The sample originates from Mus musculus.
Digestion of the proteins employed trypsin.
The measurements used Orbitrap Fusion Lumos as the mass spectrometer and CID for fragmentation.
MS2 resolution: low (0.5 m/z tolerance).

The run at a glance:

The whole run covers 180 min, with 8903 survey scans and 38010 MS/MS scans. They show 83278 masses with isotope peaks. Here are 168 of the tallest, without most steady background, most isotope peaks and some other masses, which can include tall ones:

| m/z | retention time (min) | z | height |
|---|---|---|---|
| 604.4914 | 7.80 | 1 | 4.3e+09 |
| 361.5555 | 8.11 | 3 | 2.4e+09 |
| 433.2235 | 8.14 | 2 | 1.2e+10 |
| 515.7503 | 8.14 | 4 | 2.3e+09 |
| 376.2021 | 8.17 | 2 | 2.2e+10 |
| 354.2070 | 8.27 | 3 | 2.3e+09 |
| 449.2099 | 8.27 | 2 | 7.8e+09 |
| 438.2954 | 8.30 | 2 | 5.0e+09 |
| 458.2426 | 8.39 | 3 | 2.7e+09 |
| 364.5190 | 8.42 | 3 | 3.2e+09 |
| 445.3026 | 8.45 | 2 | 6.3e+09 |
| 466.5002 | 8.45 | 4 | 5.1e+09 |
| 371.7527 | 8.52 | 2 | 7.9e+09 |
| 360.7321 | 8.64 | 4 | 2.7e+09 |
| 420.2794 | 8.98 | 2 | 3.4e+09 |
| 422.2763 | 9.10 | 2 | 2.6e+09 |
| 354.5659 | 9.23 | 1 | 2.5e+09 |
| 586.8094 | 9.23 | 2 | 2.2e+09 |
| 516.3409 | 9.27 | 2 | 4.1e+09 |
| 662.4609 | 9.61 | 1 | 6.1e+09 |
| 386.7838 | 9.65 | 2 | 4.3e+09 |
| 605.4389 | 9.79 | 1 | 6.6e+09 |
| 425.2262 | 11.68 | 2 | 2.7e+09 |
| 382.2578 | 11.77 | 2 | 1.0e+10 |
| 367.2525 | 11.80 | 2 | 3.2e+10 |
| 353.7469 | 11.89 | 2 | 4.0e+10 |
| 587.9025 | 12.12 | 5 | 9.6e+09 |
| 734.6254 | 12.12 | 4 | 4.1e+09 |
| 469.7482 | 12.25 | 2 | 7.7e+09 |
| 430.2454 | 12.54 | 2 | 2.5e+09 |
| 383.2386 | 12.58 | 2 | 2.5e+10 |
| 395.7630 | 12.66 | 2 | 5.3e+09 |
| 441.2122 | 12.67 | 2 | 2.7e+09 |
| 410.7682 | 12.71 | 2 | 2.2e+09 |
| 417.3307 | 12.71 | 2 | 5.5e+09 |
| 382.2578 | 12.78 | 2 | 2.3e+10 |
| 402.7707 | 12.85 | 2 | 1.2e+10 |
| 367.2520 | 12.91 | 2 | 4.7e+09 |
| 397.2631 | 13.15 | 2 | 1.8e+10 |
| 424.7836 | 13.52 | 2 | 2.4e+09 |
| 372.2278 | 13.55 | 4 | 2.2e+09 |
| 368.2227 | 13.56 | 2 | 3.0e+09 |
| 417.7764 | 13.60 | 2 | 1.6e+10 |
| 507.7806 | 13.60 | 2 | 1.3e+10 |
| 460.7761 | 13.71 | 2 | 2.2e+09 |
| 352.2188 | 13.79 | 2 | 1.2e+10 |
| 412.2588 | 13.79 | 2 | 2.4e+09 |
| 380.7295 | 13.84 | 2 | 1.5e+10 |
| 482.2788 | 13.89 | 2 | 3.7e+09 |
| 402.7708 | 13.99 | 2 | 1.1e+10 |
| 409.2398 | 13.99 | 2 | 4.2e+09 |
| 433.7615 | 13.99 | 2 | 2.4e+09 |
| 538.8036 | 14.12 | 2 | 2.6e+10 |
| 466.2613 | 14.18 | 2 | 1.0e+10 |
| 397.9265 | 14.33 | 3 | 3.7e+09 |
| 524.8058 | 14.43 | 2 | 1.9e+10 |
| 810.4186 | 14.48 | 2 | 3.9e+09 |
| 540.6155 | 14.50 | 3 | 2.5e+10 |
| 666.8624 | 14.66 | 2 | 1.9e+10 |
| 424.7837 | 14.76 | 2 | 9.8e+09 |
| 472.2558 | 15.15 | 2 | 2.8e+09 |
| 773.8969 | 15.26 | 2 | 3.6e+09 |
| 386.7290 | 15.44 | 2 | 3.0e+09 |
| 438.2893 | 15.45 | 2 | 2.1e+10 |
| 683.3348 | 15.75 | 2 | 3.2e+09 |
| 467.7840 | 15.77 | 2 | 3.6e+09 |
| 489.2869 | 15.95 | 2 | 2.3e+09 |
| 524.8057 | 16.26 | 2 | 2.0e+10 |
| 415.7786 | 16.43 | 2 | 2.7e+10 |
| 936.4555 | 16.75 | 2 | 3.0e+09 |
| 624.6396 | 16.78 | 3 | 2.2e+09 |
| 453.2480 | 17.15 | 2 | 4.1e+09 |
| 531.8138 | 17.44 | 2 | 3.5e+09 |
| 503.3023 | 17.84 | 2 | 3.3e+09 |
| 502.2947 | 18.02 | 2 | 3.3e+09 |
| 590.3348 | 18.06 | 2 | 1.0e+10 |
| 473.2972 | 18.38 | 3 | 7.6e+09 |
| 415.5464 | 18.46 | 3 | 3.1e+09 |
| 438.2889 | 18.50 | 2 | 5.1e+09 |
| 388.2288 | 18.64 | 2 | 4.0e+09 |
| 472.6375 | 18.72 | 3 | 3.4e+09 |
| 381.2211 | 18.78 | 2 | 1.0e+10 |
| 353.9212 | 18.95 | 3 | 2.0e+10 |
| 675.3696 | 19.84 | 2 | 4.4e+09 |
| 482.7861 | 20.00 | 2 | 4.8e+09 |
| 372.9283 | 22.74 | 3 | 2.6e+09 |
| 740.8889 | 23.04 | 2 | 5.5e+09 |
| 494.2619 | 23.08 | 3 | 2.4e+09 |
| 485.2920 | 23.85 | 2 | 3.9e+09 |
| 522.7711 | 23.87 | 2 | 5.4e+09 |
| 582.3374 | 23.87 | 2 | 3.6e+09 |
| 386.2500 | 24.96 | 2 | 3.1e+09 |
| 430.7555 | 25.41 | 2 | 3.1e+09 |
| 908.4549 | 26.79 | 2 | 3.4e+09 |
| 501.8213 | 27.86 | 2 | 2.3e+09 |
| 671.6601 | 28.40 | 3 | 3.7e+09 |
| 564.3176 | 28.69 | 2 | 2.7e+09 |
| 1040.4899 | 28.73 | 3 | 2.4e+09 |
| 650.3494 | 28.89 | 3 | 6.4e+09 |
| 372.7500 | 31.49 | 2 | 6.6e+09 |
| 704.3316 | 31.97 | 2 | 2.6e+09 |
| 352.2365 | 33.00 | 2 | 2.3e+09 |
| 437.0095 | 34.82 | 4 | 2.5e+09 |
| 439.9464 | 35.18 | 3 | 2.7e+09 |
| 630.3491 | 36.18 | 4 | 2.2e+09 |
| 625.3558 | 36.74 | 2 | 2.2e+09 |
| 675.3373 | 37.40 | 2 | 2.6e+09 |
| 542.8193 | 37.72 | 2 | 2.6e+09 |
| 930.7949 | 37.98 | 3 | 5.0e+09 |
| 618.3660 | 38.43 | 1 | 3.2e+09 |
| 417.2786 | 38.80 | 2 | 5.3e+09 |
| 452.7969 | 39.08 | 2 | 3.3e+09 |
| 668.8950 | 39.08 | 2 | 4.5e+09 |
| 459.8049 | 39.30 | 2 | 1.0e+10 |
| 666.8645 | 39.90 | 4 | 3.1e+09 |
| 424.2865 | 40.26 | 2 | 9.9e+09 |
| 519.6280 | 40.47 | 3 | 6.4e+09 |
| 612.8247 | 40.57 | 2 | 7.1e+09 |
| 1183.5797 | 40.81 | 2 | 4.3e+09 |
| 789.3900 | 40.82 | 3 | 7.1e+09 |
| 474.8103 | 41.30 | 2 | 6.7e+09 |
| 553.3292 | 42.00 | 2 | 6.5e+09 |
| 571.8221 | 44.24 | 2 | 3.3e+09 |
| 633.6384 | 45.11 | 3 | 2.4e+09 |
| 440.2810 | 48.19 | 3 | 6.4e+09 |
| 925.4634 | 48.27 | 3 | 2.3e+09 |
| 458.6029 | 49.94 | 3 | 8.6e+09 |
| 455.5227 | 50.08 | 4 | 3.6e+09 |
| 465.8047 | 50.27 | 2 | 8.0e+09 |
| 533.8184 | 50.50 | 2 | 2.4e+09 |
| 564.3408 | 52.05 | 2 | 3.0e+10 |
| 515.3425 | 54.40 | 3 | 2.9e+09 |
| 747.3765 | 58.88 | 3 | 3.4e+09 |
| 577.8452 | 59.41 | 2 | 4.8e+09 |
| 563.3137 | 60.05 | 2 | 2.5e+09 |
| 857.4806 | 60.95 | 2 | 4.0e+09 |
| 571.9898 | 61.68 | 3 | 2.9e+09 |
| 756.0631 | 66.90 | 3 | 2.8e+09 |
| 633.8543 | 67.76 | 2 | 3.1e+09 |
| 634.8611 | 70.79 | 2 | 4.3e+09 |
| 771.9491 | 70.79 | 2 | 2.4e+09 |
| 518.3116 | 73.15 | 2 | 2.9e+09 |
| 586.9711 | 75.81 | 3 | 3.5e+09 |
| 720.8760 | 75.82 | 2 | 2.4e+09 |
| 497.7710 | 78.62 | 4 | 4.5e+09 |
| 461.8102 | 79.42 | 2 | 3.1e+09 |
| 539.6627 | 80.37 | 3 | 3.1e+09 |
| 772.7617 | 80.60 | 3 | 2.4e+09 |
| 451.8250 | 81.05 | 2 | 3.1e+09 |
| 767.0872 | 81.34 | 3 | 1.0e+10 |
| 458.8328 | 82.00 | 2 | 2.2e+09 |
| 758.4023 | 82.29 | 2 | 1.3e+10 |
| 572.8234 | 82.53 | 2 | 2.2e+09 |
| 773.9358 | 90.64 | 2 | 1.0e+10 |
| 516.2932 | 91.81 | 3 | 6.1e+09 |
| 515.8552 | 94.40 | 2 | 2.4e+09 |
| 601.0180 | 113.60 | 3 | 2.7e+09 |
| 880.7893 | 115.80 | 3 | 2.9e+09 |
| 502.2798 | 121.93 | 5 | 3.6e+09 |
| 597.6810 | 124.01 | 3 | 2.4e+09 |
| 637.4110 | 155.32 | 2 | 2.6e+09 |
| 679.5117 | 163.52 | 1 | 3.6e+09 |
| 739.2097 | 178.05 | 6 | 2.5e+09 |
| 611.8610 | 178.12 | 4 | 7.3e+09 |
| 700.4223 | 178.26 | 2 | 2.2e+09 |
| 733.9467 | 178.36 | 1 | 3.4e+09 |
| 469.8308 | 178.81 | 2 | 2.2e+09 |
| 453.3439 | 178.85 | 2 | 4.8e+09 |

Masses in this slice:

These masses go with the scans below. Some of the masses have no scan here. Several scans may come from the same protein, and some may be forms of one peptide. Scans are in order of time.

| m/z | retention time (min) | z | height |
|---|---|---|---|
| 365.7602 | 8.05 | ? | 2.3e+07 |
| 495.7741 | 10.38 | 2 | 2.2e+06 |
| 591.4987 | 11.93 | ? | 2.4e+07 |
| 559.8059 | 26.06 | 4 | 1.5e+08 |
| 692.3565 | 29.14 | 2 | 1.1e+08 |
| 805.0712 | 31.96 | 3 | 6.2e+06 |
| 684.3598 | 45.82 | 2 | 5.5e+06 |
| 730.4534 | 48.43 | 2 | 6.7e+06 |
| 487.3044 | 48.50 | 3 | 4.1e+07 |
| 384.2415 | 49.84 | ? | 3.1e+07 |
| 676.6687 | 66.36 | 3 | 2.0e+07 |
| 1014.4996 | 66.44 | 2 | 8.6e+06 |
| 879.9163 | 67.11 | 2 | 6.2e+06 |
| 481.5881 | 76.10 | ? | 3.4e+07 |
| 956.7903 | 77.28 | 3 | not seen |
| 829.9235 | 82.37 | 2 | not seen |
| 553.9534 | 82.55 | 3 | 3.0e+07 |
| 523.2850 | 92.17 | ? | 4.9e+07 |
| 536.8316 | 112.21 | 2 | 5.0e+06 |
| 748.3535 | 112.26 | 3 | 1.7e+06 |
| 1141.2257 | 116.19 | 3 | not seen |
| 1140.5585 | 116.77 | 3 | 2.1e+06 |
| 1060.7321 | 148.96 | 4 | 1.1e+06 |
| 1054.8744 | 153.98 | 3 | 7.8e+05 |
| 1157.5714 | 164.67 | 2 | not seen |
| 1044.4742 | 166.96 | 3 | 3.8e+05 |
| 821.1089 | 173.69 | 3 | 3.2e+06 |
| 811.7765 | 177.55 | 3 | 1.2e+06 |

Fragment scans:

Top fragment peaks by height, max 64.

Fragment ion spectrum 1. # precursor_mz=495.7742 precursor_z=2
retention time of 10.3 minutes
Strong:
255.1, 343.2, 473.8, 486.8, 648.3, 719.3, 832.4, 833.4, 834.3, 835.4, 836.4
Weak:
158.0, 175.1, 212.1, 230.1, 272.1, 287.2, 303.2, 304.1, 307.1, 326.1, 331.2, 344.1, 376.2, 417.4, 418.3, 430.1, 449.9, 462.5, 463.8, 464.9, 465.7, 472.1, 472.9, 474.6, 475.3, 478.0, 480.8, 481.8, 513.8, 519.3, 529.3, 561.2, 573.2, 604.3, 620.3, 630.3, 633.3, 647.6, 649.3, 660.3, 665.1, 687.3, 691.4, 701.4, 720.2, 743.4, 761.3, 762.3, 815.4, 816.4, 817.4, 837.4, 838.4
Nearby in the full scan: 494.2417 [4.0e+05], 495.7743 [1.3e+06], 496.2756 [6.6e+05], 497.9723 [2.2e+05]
Candidate sequences:
1. (tmt)-TSTEAPR - 0.98
From: TBC1 domain family member 5 (Tbc1d5, Q80XQ2) (or a close relative)
Fragment annotation: y_1-NH3 = 158.0 | y_1 = 175.1 | y_2-NH3 = 255.1 | y_2 = 272.1 | a_1 = 303.2 | y_3-NH3 = 326.1 | b_1 = 331.2 | y_3 = 343.2 | b_2 = 418.3 | prec-H2O²⁺ = 486.8 | b_3 = 519.3 | y_5 = 573.2 | a_4 = 620.3 | b_4-H2O = 630.3 | b_4 = 648.3 | b_4 isotope = 649.3 | y_6 = 660.3 | a_5 = 691.4 | b_5-H2O = 701.4 | b_5 = 719.3 | b_5 isotope = 720.2 | b_6 = 816.4 | b_6 isotope = 817.4

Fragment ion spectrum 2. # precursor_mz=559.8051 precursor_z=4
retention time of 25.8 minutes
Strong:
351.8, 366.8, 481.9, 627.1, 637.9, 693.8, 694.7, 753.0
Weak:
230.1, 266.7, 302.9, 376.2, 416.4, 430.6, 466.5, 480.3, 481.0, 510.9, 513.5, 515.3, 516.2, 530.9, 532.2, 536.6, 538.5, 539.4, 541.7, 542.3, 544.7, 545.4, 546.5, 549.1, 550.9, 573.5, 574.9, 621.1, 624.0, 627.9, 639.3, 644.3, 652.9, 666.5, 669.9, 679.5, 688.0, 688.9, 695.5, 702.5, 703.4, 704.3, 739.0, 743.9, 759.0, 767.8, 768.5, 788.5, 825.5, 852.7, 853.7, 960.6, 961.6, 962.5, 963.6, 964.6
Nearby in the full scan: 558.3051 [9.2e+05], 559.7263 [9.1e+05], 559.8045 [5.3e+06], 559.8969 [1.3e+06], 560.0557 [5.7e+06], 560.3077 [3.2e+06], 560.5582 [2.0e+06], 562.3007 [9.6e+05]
Candidate sequences:
1. (tmt)-K(tmt)DEQEGETEAERK(tmt) - 0.99
From: Sodium/potassium/calcium exchanger 1 (Slc24a1, Q91WD8)
Fragment annotation: b_2²⁺ = 351.8 | y_4²⁺ = 366.8 | y_1 = 376.2 | b_3²⁺ = 416.4 | y_6²⁺ = 481.9 | b_5²⁺ or y_12-H2O³⁺ = 544.7 | b_6²⁺ = 573.5 | y_8²⁺ = 574.9 | b_7²⁺ = 637.9 | y_9²⁺ = 639.3 | b_2 = 702.5 | y_10²⁺ = 703.4 | b_9²⁺ = 753.0 | y_11²⁺ = 767.8 | b_10²⁺ = 788.5 | y_12²⁺ = 825.5

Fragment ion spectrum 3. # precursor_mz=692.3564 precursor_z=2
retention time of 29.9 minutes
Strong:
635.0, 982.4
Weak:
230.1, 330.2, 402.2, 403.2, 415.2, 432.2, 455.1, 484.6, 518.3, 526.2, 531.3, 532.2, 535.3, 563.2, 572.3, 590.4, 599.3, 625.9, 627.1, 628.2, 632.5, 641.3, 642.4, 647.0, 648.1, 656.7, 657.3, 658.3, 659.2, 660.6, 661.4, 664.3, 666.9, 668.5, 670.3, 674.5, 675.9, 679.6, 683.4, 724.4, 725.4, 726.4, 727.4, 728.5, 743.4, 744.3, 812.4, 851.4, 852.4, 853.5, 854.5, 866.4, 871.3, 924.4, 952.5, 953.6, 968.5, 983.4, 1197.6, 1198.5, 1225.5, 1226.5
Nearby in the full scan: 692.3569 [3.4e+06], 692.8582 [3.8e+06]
Candidate sequences:
1. (tmt)-NSSPQPQTQAP - 0.90
From: Purkinje cell protein 2 (Pcp2, P12660)
Fragment annotation: b_3 = 518.3 | y_5-H2O = 526.2 | y_6 = 641.3 | y_6 isotope = 642.4 | prec-H2O²⁺ = 683.4 | b_5-H2O = 725.4 | b_5-NH3 = 726.4 | b_5 = 743.4 | b_5 isotope = 744.3 | y_8 = 866.4 | b_9 = 1197.6 | b_9 isotope = 1198.5

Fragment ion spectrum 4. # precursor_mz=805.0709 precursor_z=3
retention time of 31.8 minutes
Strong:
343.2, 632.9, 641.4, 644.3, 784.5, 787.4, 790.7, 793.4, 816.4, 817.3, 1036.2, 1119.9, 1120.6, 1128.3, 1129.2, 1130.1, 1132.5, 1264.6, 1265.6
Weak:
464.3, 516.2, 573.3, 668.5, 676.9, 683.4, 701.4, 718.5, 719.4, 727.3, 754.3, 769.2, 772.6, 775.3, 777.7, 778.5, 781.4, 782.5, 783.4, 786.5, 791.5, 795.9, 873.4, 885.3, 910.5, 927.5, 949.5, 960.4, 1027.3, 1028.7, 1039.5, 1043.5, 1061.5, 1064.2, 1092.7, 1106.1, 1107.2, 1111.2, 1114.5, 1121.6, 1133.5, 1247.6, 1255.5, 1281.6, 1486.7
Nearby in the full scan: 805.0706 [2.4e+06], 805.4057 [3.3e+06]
Candidate sequences:
1. (tmt)-GAGTGAGDGSTAPQELNNSRPAR - 0.99
From: CUE domain-containing protein 1 (Cuedc1, Q8R3V6)
Fragment annotation: y_3 = 343.2 | y_8²⁺ = 464.3 | b_4 = 516.2 | b_5 = 573.3 | y_11²⁺ = 641.4 | b_6 = 644.3 | y_12²⁺ = 676.9 | b_7 = 701.4 | y_13-H2O²⁺ = 718.5 | y_13²⁺ = 727.3 | b_8 = 816.4 | b_8 isotope = 817.3 | b_9 = 873.4 | y_17²⁺ = 885.3 | y_8-NH3 = 910.5 | y_8 = 927.5 | y_19²⁺ = 949.5 | b_10 = 960.4 | y_21²⁺ = 1028.7 | b_20²⁺ = 1036.2 | y_9-NH3 = 1039.5 | b_11-H2O = 1043.5 | b_11 = 1061.5 | y_22²⁺ = 1064.2 | b_22-H2O²⁺ = 1111.2 | b_12-H2O = 1114.5 | b_22²⁺ = 1119.9 | b_12 = 1132.5 | b_12 isotope = 1133.5 | y_11-NH3 = 1264.6 | y_11-NH3 isotope = 1265.6 | y_11 = 1281.6 | b_15 = 1486.7

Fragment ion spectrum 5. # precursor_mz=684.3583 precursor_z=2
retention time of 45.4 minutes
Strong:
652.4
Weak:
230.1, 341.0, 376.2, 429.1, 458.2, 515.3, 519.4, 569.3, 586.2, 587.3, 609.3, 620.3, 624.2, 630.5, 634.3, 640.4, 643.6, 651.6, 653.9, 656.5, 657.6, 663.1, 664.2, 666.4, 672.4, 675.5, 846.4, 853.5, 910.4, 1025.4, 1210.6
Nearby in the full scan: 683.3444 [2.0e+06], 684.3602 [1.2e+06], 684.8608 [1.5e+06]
Candidate sequences:
1. (tmt)-IDEM(ox)EEK(tmt) - 0.90
From: Sarcolemmal membrane-associated protein (Slmap, Q3URD3)
Fragment annotation: y_1 = 376.2 | b_2 = 458.2 | b_3-H2O = 569.3 | b_3 = 587.3 | y_3 = 634.3 | prec-H2O²⁺ = 675.5

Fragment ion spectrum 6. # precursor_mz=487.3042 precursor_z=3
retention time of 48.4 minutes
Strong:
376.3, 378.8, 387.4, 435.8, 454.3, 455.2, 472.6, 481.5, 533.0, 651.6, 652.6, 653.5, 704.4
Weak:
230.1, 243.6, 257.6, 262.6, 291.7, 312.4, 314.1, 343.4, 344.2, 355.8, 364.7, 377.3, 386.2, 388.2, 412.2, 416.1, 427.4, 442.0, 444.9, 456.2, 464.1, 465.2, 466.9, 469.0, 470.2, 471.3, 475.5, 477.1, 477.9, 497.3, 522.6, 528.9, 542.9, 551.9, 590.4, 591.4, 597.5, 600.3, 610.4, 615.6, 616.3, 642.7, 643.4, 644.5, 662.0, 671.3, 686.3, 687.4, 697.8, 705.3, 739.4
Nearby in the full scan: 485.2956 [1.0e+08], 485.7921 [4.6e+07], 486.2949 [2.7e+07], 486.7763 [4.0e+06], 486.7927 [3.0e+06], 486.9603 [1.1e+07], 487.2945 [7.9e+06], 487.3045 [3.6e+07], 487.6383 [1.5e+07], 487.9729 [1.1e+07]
Candidate sequences:
1. (tmt)-RQIENTLK(tmt) - 0.99
From: Laminin subunit alpha-2 (Lama2, Q60675)
Fragment annotation: b_2²⁺ = 257.6 | y_1 = 376.3 | y_1 isotope = 377.3 | b_4²⁺ = 378.8 | b_1 = 386.2 | b_5²⁺ = 435.8 | y_2-H2O = 471.3 | prec-H2O³⁺ = 481.5 | b_2-NH3 = 497.3 | b_7²⁺ = 542.9 | y_3 = 590.4 | y_3 isotope = 591.4 | b_3-NH3 = 610.4 | y_4 = 704.4 | y_4 isotope = 705.3

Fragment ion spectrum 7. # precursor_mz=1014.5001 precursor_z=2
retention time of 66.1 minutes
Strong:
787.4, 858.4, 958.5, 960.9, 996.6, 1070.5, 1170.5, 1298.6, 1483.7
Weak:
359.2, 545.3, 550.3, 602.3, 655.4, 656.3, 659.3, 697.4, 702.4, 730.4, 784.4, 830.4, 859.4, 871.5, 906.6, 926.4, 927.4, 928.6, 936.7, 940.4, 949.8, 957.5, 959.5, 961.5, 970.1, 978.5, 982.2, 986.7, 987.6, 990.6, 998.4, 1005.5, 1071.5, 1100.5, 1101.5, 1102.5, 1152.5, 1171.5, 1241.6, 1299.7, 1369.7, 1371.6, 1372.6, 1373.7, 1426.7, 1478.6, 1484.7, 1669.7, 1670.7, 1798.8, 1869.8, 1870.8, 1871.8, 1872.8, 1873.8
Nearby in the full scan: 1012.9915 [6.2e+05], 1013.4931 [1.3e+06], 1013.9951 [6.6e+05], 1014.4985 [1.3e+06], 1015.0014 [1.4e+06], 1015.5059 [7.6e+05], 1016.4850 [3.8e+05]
Candidate sequences:
1. (tmt)-EGEGGAGAPDSSSFSSK(tmt) - 0.99
From: Microtubule-associated protein 1A (Map1a, Q9QYR6)
Fragment annotation: b_3 = 545.3 | y_3 = 550.3 | b_4 = 602.3 | b_5 = 659.3 | y_4 = 697.4 | a_6 = 702.4 | b_6 = 730.4 | y_5 = 784.4 | b_7 = 787.4 | a_8 = 830.4 | b_8 = 858.4 | b_8 isotope = 859.4 | y_6 = 871.5 | a_9 = 927.4 | y_7-H2O = 940.4 | y_7 = 958.5 | y_7 isotope = 959.5 | prec-H2O²⁺ = 1005.5 | b_10 = 1070.5 | b_10 isotope = 1071.5 | y_9-H2O = 1152.5 | y_9 = 1170.5 | y_9 isotope = 1171.5 | y_10 = 1241.6 | y_11 = 1298.6 | y_11 isotope = 1299.7 | y_12 = 1369.7 | y_13 = 1426.7 | b_14 = 1478.6 | y_14 = 1483.7 | y_14 isotope = 1484.7 | y_16 = 1669.7 | y_16 isotope = 1670.7

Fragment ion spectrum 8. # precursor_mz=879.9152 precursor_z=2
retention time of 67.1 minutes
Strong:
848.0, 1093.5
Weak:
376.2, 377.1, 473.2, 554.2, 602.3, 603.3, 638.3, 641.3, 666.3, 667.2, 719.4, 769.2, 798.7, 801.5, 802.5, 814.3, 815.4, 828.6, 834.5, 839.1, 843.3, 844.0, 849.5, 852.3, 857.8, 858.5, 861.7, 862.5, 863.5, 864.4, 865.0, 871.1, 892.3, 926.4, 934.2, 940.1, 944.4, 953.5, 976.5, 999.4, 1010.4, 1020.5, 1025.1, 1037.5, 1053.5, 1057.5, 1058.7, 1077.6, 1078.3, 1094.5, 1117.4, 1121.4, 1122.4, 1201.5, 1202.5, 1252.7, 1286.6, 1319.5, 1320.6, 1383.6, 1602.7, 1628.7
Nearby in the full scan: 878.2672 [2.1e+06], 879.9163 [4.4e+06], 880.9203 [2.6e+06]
Candidate sequences:
1. (tmt)-SM(ox)SDPDQDFDK(tmt) - 0.90
From: Serine/threonine-protein kinase MRCK beta (Cdc42bpb, Q7TT50)
Fragment annotation: y_1 = 376.2 | y_1 isotope = 377.1 | y_3 = 638.3 | b_4 = 666.3 | b_4 isotope = 667.2 | y_5-H2O = 863.5 | prec-H2O²⁺ = 871.1 | y_7 = 1093.5 | y_7 isotope = 1094.5 | b_8 = 1121.4 | b_8 isotope = 1122.4 | b_10 = 1383.6

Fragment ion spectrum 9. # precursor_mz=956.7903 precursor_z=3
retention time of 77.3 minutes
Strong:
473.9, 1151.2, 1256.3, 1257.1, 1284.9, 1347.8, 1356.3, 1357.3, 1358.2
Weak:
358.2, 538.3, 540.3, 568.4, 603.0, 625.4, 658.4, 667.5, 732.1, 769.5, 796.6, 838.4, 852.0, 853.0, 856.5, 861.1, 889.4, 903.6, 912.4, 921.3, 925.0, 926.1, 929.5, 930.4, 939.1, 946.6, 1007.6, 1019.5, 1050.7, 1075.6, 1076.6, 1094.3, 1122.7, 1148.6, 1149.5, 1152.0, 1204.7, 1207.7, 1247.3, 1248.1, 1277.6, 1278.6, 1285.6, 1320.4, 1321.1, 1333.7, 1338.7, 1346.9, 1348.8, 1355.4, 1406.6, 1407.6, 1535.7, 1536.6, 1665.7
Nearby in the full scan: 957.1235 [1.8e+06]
Candidate sequences:
1. (tmt)-AGPLGGSSYEEEEEEEGGGGGERK(tmt) - 0.99
From: Nectin-1 (Nectin1, Q9JKF6)
Fragment annotation: b_2 = 358.2 | y_8²⁺ = 473.9 | y_9²⁺ = 538.3 | a_4 = 540.3 | b_4 = 568.4 | y_10²⁺ = 603.0 | b_5 = 625.4 | y_11²⁺ = 667.5 | y_12²⁺ = 732.1 | b_7 = 769.5 | y_13²⁺ = 796.6 | b_8-H2O = 838.4 | y_14-H2O²⁺ = 852.0 | b_8 = 856.5 | y_14²⁺ = 861.1 | y_7 = 889.4 | y_8-NH3 = 929.5 | y_8-NH3 isotope = 930.4 | y_8 = 946.6 | b_9 = 1019.5 | y_17²⁺ = 1050.7 | y_9 = 1075.6 | y_9 isotope = 1076.6 | y_18²⁺ = 1094.3 | y_19²⁺ = 1122.7 | b_10 = 1148.6 | b_10 isotope = 1149.5 | y_20²⁺ = 1151.2 | y_10 = 1204.7 | y_21²⁺ = 1207.7 | b_23²⁺ or y_22-H2O²⁺ = 1247.3 | y_22²⁺ = 1256.3 | b_11 = 1277.6 | b_11 isotope = 1278.6 | y_23²⁺ = 1284.9 | y_11 = 1333.7 | b_12 = 1406.6 | b_12 isotope = 1407.6 | b_13 = 1535.7 | b_13 isotope = 1536.6

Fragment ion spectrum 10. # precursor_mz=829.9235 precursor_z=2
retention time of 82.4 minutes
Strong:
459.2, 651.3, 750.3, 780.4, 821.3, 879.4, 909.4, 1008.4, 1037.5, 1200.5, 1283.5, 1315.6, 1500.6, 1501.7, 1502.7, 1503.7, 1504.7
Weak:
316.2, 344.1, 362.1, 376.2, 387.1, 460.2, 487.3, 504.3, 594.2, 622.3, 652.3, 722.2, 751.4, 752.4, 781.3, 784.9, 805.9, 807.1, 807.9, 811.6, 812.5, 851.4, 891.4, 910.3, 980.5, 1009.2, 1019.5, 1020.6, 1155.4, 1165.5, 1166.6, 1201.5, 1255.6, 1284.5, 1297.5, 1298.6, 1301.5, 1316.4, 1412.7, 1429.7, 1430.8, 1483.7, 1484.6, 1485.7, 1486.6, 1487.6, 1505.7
Candidate sequences:
1. (tmt)-NDYQEEFQK(tmt) - 0.99
From: Aminopeptidase B (Rnpep, Q8VCT3)
Fragment annotation: a_1 = 316.2 | b_1 = 344.1 | y_1 = 376.2 | b_2 = 459.2 | b_2 isotope = 460.2 | y_2-NH3 = 487.3 | y_2 = 504.3 | a_3 = 594.2 | b_3 = 622.3 | y_3 = 651.3 | y_3 isotope = 652.3 | b_4 = 750.3 | b_4 isotope = 751.4 | y_4 = 780.4 | y_4 isotope = 781.3 | prec-H2O²⁺ = 821.3 | a_5 = 851.4 | b_5 = 879.4 | y_5-H2O = 891.4 | y_5 = 909.4 | y_5 isotope = 910.3 | a_6 = 980.5 | b_6 = 1008.4 | b_6 isotope = 1009.2 | y_6-H2O = 1019.5 | y_6 = 1037.5 | b_7 = 1155.4 | y_7 = 1200.5 | y_7 isotope = 1201.5 | a_8 = 1255.6 | b_8 = 1283.5 | b_8 isotope = 1284.5 | y_8-H2O = 1297.5 | y_8-NH3 = 1298.6 | y_8 = 1315.6 | y_8 isotope = 1316.4

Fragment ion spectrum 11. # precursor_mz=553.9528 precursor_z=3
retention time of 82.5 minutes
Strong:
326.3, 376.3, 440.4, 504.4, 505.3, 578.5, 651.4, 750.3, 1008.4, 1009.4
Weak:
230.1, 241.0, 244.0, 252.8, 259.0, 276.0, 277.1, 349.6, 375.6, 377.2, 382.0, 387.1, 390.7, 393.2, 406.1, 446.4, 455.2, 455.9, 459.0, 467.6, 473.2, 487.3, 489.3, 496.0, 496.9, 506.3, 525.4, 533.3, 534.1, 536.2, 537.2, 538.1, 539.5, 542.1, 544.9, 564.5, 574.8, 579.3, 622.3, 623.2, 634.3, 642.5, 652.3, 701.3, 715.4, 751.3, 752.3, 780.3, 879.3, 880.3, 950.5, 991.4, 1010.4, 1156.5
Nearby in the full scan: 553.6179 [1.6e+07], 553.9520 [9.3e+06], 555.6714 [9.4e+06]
Candidate sequences:
1. (tmt)-NDYQEEFQK(tmt) at M+1 - 0.99
From: Aminopeptidase B (Rnpep, Q8VCT3)
Fragment annotation: y_2²⁺ = 252.8 | y_3²⁺ = 326.3 | b_4²⁺ = 375.6 | y_1 = 376.3 | y_1 isotope = 377.2 | y_4²⁺ = 390.7 | b_5²⁺ = 440.4 | y_5²⁺ = 455.2 | y_2-NH3 = 487.3 | b_6-H2O²⁺ = 496.0 | y_2 = 504.4 | b_7²⁺ = 578.5 | b_3 = 622.3 | b_3 isotope = 623.2 | y_3-NH3 = 634.3 | b_8²⁺ = 642.5 | y_3 = 651.4 | b_4 = 750.3 | b_4 isotope = 751.3 | y_4 = 780.3 | b_5 = 879.3 | b_6-NH3 = 991.4 | b_6 = 1008.4

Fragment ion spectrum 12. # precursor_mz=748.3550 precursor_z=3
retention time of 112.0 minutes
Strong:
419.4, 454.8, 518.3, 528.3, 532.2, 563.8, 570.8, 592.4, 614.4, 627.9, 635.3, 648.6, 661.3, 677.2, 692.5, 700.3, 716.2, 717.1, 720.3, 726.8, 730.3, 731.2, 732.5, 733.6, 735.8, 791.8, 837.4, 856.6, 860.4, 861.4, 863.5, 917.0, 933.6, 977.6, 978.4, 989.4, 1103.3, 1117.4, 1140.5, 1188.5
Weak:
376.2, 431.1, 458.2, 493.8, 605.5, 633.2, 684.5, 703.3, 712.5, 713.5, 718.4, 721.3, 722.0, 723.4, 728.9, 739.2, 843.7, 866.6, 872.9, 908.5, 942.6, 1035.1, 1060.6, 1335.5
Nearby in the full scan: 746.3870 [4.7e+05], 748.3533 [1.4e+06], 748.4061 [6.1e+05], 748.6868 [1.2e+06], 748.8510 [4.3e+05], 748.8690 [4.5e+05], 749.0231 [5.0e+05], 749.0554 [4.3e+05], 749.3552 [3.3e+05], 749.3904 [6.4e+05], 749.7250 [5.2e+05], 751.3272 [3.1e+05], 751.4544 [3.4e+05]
Candidate sequences:
1. (tmt)-C(cam)FYHAFAGAEQAETAANR - 0.99
From: Alpha-actinin-2 (Actn2, Q9JI91) (or a close relative)
Fragment annotation: b_4²⁺ = 419.4 | y_4 = 431.1 | b_5²⁺ = 454.8 | b_6²⁺ = 528.3 | y_5 = 532.2 | b_7²⁺ = 563.8 | b_8²⁺ = 592.4 | b_9²⁺ = 627.9 | y_6 = 661.3 | b_10²⁺ = 692.5 | b_3 = 700.3 | y_7 = 732.5 | y_7 isotope = 733.6 | b_12²⁺ = 791.8 | b_4 = 837.4 | b_13²⁺ = 856.6 | y_8 = 860.4 | y_8 isotope = 861.4 | b_5 = 908.5 | b_15-H2O²⁺ = 933.6 | b_15²⁺ = 942.6 | b_16²⁺ = 978.4 | y_9 = 989.4 | b_17²⁺ = 1035.1 | y_11 = 1117.4 | y_12 = 1188.5 | y_13 = 1335.5

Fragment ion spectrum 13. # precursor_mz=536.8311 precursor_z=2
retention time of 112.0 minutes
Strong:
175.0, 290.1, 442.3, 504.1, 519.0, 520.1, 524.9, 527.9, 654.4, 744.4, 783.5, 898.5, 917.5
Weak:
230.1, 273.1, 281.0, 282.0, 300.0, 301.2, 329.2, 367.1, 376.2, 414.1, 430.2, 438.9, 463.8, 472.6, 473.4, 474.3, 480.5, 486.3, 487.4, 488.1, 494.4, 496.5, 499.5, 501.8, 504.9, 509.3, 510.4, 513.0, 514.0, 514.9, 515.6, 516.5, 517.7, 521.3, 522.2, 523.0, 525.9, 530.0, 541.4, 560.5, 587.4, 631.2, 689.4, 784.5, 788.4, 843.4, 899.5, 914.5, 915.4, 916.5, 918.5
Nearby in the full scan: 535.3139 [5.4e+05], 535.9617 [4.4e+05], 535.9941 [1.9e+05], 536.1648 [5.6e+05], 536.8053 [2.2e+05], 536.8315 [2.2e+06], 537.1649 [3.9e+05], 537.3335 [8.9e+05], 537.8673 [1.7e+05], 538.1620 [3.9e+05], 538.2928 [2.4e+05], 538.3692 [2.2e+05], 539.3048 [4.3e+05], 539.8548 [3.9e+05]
Candidate sequences:
1. (tmt)-VLVLEDR - 0.75
2. none of these - 0.25
From: Microtubule-associated protein 1A (Map1a, Q9QYR6), if the peptide is right
Fragment annotation: y_1 = 175.0 | y_2-NH3 = 273.1 | y_2 = 290.1 | a_1 = 301.2 | b_1 = 329.2 | b_2 = 442.3 | prec-H2O²⁺ = 527.9 | b_3 = 541.4 | y_5 = 631.2 | b_4 = 654.4 | y_6 = 744.4 | b_5 = 783.5 | b_5 isotope = 784.5 | b_6 = 898.5 | b_6 isotope = 899.5

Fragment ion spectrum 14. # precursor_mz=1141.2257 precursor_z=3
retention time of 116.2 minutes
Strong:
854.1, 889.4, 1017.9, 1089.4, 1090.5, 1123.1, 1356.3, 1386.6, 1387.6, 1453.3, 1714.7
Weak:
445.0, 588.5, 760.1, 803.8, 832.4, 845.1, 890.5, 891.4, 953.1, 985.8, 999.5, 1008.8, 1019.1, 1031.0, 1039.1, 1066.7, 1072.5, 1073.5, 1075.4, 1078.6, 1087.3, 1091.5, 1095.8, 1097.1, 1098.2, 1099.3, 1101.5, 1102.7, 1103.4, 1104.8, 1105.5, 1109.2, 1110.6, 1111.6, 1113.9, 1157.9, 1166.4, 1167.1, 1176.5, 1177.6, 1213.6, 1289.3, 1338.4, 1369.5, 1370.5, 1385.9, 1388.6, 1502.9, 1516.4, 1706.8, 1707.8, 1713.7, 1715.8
Candidate sequences:
1. (tmt)-RSN(deam)SVDTGPSSSLSTPTEPLSPTSSLGEERN at M+2 - 0.90
From: Glycogen [starch] synthase, muscle (Gys1, Q9Z1E4)
Fragment annotation: b_13²⁺ = 760.1 | b_15-H2O²⁺ = 845.1 | b_15²⁺ = 854.1 | b_6 = 889.4 | b_6 isotope = 890.5 | b_17²⁺ = 953.1 | b_18²⁺ = 1017.9 | y_10 = 1089.4 | y_10 isotope = 1090.5 | b_21²⁺ = 1166.4 | y_11 = 1176.5 | y_11 isotope = 1177.6 | b_10-H2O = 1213.6 | y_13 = 1386.6 | b_12-H2O = 1387.6 | b_15 = 1706.8 | b_15 isotope = 1707.8 | y_16 = 1713.7

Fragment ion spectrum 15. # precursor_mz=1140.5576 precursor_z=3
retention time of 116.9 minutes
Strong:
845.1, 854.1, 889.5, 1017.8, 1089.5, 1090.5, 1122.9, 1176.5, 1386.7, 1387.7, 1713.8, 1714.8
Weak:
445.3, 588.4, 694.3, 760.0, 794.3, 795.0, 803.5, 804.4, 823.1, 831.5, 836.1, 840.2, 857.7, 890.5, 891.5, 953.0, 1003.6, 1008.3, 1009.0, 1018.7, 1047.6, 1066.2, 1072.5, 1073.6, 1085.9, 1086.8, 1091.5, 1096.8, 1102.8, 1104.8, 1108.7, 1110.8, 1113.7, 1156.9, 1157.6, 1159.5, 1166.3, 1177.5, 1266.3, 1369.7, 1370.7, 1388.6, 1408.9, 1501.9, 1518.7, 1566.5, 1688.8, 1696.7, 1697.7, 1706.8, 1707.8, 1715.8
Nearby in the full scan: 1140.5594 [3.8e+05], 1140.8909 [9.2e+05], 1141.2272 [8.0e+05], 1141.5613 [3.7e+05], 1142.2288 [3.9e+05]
Candidate sequences:
1. (tmt)-RSN(deam)SVDTGPSSSLSTPTEPLSPTSSLGEERN - 0.90
From: Glycogen [starch] synthase, muscle (Gys1, Q9Z1E4)
Fragment annotation: a_2 or b_6²⁺ = 445.3 | b_3 = 588.4 | b_13²⁺ = 760.0 | b_14²⁺ = 803.5 | b_15-H2O²⁺ = 845.1 | b_15²⁺ = 854.1 | y_16²⁺ = 857.7 | b_6 = 889.5 | b_6 isotope = 890.5 | b_17²⁺ = 953.0 | b_18²⁺ = 1017.8 | b_8 = 1047.6 | b_19²⁺ = 1066.2 | y_10-NH3 = 1072.5 | y_10-NH3 isotope = 1073.6 | y_10 = 1089.5 | y_10 isotope = 1090.5 | b_30³⁺ = 1096.8 | b_20-H2O²⁺ = 1113.7 | b_20²⁺ = 1122.9 | y_11-NH3 = 1159.5 | b_21²⁺ = 1166.3 | y_11 = 1176.5 | y_11 isotope = 1177.5 | y_25²⁺ = 1266.3 | y_13-NH3 = 1369.7 | y_13-NH3 isotope = 1370.7 | y_13 = 1386.7 | y_13 isotope = 1387.7 | b_26²⁺ = 1408.9 | b_28²⁺ = 1501.9 | b_13 = 1518.7 | b_29²⁺ = 1566.5 | b_15-H2O = 1688.8 | y_16-NH3 = 1696.7 | y_16-NH3 isotope = 1697.7 | b_15 = 1706.8 | b_15 isotope = 1707.8 | y_16 = 1713.8 | y_16 isotope = 1714.8

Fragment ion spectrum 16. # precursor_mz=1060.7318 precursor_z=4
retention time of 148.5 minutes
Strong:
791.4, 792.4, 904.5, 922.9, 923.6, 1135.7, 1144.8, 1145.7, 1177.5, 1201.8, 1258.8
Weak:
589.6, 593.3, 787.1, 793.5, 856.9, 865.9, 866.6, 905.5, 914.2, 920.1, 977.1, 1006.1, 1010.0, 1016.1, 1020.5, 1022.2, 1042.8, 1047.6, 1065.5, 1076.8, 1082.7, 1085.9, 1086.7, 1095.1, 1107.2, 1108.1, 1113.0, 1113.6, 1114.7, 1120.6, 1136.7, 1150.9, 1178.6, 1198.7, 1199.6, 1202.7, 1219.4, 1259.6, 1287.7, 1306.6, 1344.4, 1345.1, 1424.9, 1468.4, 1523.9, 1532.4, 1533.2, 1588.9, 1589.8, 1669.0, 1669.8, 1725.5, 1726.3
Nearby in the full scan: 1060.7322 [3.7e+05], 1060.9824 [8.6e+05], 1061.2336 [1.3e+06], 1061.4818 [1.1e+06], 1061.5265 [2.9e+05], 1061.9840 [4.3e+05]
Candidate sequences:
1. (tmt)-VYDESIQLEHEGTNPC(cam)SVNNGDC(cam)SQLC(cam)LPTSETTR - 0.99
From: Prolow-density lipoprotein receptor-related protein 1 (Lrp1, Q91ZX7)
Fragment annotation: y_5 = 593.3 | b_11²⁺ = 787.1 | y_7 = 791.4 | y_7 isotope = 792.4 | b_13²⁺ = 865.9 | y_8 = 904.5 | y_8 isotope = 905.5 | y_16²⁺ = 920.1 | b_14²⁺ = 922.9 | y_17²⁺ = 977.1 | b_17²⁺ = 1095.1 | b_18-H2O²⁺ = 1135.7 | b_18²⁺ = 1144.8 | y_10 or b_8 = 1177.5 | y_21²⁺ = 1198.7 | b_19²⁺ = 1201.8 | b_20²⁺ = 1258.8 | b_23²⁺ = 1424.9 | b_24²⁺ = 1468.4 | y_27²⁺ or b_25²⁺ = 1532.4 | y_28²⁺ or b_26²⁺ = 1588.9 | b_27²⁺ = 1669.0 | b_28²⁺ = 1725.5

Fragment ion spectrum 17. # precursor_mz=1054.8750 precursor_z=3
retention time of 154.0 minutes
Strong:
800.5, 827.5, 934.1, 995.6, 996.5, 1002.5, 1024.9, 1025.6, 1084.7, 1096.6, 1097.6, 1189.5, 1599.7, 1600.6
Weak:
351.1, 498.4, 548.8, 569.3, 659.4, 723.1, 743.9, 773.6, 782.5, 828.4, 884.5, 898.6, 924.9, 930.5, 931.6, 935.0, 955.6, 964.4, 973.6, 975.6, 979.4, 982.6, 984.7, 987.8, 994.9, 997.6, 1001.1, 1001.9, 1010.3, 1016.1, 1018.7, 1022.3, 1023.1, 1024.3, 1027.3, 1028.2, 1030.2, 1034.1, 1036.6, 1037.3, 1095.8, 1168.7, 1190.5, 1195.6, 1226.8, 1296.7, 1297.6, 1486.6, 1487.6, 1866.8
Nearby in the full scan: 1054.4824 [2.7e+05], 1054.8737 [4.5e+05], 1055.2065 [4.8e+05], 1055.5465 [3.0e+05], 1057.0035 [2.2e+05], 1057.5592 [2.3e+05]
Candidate sequences:
1. (tmt)-AESSPDEDEPAELPAVTVTPAPAPDAK(tmt) - 0.90
From: Sodium/potassium/calcium exchanger 1 (Slc24a1, Q91WD8)
Fragment annotation: y_8²⁺ = 498.4 | y_9²⁺ = 548.8 | y_4 = 659.4 | b_12²⁺ = 743.9 | y_14-H2O²⁺ = 773.6 | y_14²⁺ = 782.5 | b_13²⁺ = 800.5 | y_6 = 827.5 | y_6 isotope = 828.4 | b_15²⁺ = 884.5 | y_7 = 898.6 | b_16-H2O²⁺ = 924.9 | y_17-NH3²⁺ or y_17-H2O²⁺ = 930.5 | b_16²⁺ = 934.1 | b_17-H2O²⁺ = 975.6 | b_17²⁺ = 984.7 | y_18²⁺ = 987.8 | y_8 = 995.6 | y_8 isotope = 996.5 | b_18-H2O²⁺ = 1024.9 | b_18²⁺ = 1034.1 | b_19²⁺ = 1084.7 | y_9 = 1096.6 | y_9 isotope = 1097.6 | b_21²⁺ = 1168.7 | b_9 = 1189.5 | b_9 isotope = 1190.5 | y_10 = 1195.6 | y_11 = 1296.7 | y_11 isotope = 1297.6 | b_12 = 1486.6 | b_12 isotope = 1487.6 | b_13 = 1599.7 | b_13 isotope = 1600.6 | b_16 = 1866.8

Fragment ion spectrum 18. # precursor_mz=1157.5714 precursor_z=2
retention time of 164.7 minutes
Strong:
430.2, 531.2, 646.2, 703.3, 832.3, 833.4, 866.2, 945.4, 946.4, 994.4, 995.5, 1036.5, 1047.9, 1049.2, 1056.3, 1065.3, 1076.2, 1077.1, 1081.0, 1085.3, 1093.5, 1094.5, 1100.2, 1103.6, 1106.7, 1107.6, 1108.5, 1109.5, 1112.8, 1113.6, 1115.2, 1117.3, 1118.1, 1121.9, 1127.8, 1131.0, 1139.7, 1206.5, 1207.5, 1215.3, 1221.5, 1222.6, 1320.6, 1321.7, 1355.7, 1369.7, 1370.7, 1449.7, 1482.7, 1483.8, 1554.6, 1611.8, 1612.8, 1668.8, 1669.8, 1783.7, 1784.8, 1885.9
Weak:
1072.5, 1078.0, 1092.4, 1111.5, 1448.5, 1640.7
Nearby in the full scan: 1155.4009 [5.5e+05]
Candidate sequences:
1. (tmt)-AEGSEYQVLYIADDNEIR - 0.99
From: Prolow-density lipoprotein receptor-related protein 1 (Lrp1, Q91ZX7)
Fragment annotation: b_2 = 430.2 | y_4 = 531.2 | y_5 = 646.2 | b_5 = 703.3 | y_7 = 832.3 | b_6 = 866.2 | y_8 = 945.4 | b_7 = 994.4 | b_8 = 1093.5 | b_8 isotope = 1094.5 | y_9 = 1108.5 | b_9 = 1206.5 | y_10 = 1221.5 | y_11 = 1320.6 | b_10 = 1369.7 | b_11 = 1482.7 | y_13 = 1611.8 | y_13 isotope = 1612.8 | b_13 = 1668.8 | b_14 = 1783.7

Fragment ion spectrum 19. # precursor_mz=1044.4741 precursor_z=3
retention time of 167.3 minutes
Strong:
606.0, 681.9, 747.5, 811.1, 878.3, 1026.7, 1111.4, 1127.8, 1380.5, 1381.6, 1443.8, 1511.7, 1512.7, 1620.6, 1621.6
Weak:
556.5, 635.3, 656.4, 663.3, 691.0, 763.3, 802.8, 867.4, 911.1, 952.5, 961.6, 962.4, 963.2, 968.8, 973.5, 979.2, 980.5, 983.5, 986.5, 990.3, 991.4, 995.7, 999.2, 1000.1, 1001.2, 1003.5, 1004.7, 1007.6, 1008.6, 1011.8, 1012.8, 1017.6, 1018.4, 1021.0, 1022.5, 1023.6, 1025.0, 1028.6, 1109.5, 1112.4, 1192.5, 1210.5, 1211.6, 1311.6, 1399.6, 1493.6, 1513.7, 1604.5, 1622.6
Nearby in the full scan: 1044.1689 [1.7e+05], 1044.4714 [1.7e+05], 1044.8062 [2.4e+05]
Candidate sequences:
1. (tmt)-FNGDFGDEVTSIPDSESNLDQNC(cam)VSR - 0.90
From: Phosphatidylinositol-3,5-bisphosphate 3-phosphatase MTMR3 (Mtmr3, Q8K296)
Fragment annotation: b_9²⁺ = 606.0 | y_5 or a_4 = 635.3 | b_4 = 663.3 | y_6 = 763.3 | y_14²⁺ = 811.1 | y_15²⁺ or b_6 = 867.4 | y_7 = 878.3 | y_16²⁺ = 911.1 | y_17-H2O²⁺ = 952.5 | y_17²⁺ or b_16-H2O²⁺ = 961.6 | y_8 = 991.4 | b_8 = 1111.4 | b_8 isotope = 1112.4 | b_19²⁺ = 1127.8 | y_10 = 1192.5 | b_9 = 1210.5 | b_9 isotope = 1211.6 | b_10 = 1311.6 | b_11-H2O = 1380.5 | b_11-H2O isotope = 1381.6 | b_12-H2O = 1493.6 | b_12 = 1511.7 | b_12 isotope = 1512.7 | y_14 = 1620.6 | y_14 isotope = 1621.6

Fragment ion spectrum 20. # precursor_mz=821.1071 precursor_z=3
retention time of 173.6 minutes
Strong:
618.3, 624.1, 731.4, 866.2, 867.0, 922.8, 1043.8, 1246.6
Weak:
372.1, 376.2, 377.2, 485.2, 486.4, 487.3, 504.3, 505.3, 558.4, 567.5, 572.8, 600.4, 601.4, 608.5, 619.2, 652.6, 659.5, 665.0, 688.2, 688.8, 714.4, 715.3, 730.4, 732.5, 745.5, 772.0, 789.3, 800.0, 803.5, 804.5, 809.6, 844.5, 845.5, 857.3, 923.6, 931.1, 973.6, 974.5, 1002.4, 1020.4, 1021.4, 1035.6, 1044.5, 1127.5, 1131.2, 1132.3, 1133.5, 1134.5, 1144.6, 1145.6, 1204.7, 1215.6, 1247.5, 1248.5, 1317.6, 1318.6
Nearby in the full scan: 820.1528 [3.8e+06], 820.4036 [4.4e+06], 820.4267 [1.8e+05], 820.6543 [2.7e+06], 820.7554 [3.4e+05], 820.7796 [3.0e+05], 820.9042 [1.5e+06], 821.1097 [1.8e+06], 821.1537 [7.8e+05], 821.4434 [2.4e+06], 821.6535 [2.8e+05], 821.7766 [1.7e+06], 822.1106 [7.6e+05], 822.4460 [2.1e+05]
Candidate sequences:
1. (tmt)-QQNW(diox)DSLIAGDQLINQK(tmt) - 0.85
2. none of these - 0.15
From: Synaptojanin-1 (Synj1, Q8CHC4)
Fragment annotation: y_1 = 376.2 | y_1 isotope = 377.2 | y_2 = 504.3 | y_2 isotope = 505.3 | b_7²⁺ = 567.5 | y_8²⁺ = 572.8 | y_3-NH3 = 601.4 | y_9²⁺ = 608.5 | y_3 = 618.3 | y_3 isotope = 619.2 | b_8²⁺ = 624.1 | b_9²⁺ = 659.5 | y_10²⁺ = 665.0 | b_10²⁺ = 688.2 | y_4-NH3 = 714.4 | y_4-NH3 isotope = 715.3 | y_4 = 731.4 | y_4 isotope = 732.5 | b_11²⁺ = 745.5 | b_12²⁺ = 809.6 | y_5 = 844.5 | y_5 isotope = 845.5 | b_13-H2O²⁺ or b_13-NH3²⁺ = 857.3 | b_13²⁺ = 866.2 | b_14²⁺ = 922.8 | b_6-H2O = 1002.4 | b_6 = 1020.4 | b_6 isotope = 1021.4 | b_16²⁺ = 1043.8 | b_7 = 1133.5 | b_7 isotope = 1134.5 | y_8 = 1144.6 | y_9 = 1215.6 | b_8 = 1246.6 | b_8 isotope = 1247.5 | b_9 = 1317.6 | b_9 isotope = 1318.6

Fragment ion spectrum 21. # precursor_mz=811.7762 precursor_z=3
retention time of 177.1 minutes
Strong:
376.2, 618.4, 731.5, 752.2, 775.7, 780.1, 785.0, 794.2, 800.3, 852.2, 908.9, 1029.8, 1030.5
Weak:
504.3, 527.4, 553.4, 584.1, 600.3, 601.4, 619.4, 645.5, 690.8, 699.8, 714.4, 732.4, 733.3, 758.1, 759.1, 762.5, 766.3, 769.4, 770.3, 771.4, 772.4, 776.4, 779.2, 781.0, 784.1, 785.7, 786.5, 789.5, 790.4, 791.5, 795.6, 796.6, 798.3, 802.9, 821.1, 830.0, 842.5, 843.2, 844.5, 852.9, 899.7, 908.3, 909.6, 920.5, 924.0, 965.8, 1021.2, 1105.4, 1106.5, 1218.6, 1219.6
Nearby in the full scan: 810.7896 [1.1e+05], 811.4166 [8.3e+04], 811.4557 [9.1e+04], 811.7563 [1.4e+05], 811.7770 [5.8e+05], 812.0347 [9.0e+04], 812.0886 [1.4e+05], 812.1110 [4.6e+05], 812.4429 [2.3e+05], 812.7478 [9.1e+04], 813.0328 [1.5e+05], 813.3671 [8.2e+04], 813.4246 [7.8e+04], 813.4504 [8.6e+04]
Against scan 20, the neutral mass is about 27.99 Da lighter. The peaks in common include that scan's y_1, y_2, y_3, y_4 and y_5. Shifted by that mass, divided by the ion's charge: that scan's b_7 to 1105.4, b_8 to 1218.6, b_9²⁺ to 645.5, b_12²⁺ to 795.6, b_13²⁺ to 852.2.
Candidate sequences:
1. (tmt)-QQNW(kyn)DSLIAGDQLINQK(tmt) - 0.80
2. none of these - 0.20
From: Synaptojanin-1 (Synj1, Q8CHC4), if the peptide is right
Fragment annotation: y_1 = 376.2 | y_2 = 504.3 | b_3 or y_3-H2O = 600.3 | y_3 = 618.4 | y_3 isotope = 619.4 | b_9²⁺ = 645.5 | y_4-NH3 = 714.4 | y_4 = 731.5 | y_4 isotope = 732.4 | b_4 = 790.4 | b_12²⁺ = 795.6 | y_5 = 844.5 | b_13²⁺ = 852.2 | b_15²⁺ or y_15-H2O²⁺ = 965.8 | b_16²⁺ = 1029.8 | b_7 = 1105.4 | b_8 = 1218.6 | b_8 isotope = 1219.6

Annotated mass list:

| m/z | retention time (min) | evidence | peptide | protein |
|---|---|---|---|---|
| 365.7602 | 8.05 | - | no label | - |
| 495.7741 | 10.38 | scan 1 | (tmt)-TSTEAPR | Tbc1d5 (or a close relative) |
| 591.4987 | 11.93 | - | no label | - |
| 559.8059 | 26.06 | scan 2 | (tmt)-K(tmt)DEQEGETEAERK(tmt) | Slc24a1 |
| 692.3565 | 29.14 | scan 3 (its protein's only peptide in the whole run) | (tmt)-NSSPQPQTQAP | Pcp2 (rests on one peptide) |
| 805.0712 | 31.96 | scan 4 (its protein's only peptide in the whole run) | (tmt)-GAGTGAGDGSTAPQELNNSRPAR | Cuedc1 (rests on one peptide) |
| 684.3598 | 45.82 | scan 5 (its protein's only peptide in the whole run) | (tmt)-IDEM(ox)EEK(tmt) | Slmap (rests on one peptide) |
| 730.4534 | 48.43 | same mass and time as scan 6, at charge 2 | (tmt)-RQIENTLK(tmt) | Lama2 |
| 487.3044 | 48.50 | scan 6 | (tmt)-RQIENTLK(tmt) | Lama2 |
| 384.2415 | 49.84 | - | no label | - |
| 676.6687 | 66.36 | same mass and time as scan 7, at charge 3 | (tmt)-EGEGGAGAPDSSSFSSK(tmt) | Map1a |
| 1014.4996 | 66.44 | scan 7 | (tmt)-EGEGGAGAPDSSSFSSK(tmt) | Map1a |
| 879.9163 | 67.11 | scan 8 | (tmt)-SM(ox)SDPDQDFDK(tmt) | Cdc42bpb |
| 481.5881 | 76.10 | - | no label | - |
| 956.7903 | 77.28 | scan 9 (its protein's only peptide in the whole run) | (tmt)-AGPLGGSSYEEEEEEEGGGGGERK(tmt) | Nectin1 (rests on one peptide) |
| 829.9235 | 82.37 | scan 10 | (tmt)-NDYQEEFQK(tmt) | Rnpep |
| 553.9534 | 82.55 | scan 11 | (tmt)-NDYQEEFQK(tmt) at M+1 | Rnpep |
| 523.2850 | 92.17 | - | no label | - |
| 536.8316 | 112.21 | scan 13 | (tmt)-VLVLEDR (uncertain) | Map1a, if the peptide is right |
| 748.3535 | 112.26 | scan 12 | (tmt)-C(cam)FYHAFAGAEQAETAANR | Actn2 (or a close relative) |
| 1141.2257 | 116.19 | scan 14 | (tmt)-RSN(deam)SVDTGPSSSLSTPTEPLSPTSSLGEERN at M+2 | Gys1 |
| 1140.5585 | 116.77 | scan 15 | (tmt)-RSN(deam)SVDTGPSSSLSTPTEPLSPTSSLGEERN | Gys1 |
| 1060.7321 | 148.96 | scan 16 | (tmt)-VYDESIQLEHEGTNPC(cam)SVNNGDC(cam)SQLC(cam)LPTSETTR | Lrp1 |
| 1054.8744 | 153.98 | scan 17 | (tmt)-AESSPDEDEPAELPAVTVTPAPAPDAK(tmt) | Slc24a1 |
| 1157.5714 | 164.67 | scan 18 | (tmt)-AEGSEYQVLYIADDNEIR | Lrp1 |
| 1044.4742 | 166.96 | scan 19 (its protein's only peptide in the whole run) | (tmt)-FNGDFGDEVTSIPDSESNLDQNC(cam)VSR | Mtmr3 (rests on one peptide) |
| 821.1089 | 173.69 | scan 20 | (tmt)-QQNW(diox)DSLIAGDQLINQK(tmt) | Synj1 |
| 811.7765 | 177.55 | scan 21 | (tmt)-QQNW(kyn)DSLIAGDQLINQK(tmt) (uncertain) | Synj1, if the peptide is right |

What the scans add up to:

- Scans 2 and 17: 2 peptides of Sodium/potassium/calcium exchanger 1 (Slc24a1, Q91WD8). These scans cover residues 674-700 and 737-749 of its 1130 residues.
- Scans 16 and 18: 2 peptides of Prolow-density lipoprotein receptor-related protein 1 (Lrp1, Q91ZX7). These scans cover residues 1836-1870 and 3863-3880 of its 4545 residues.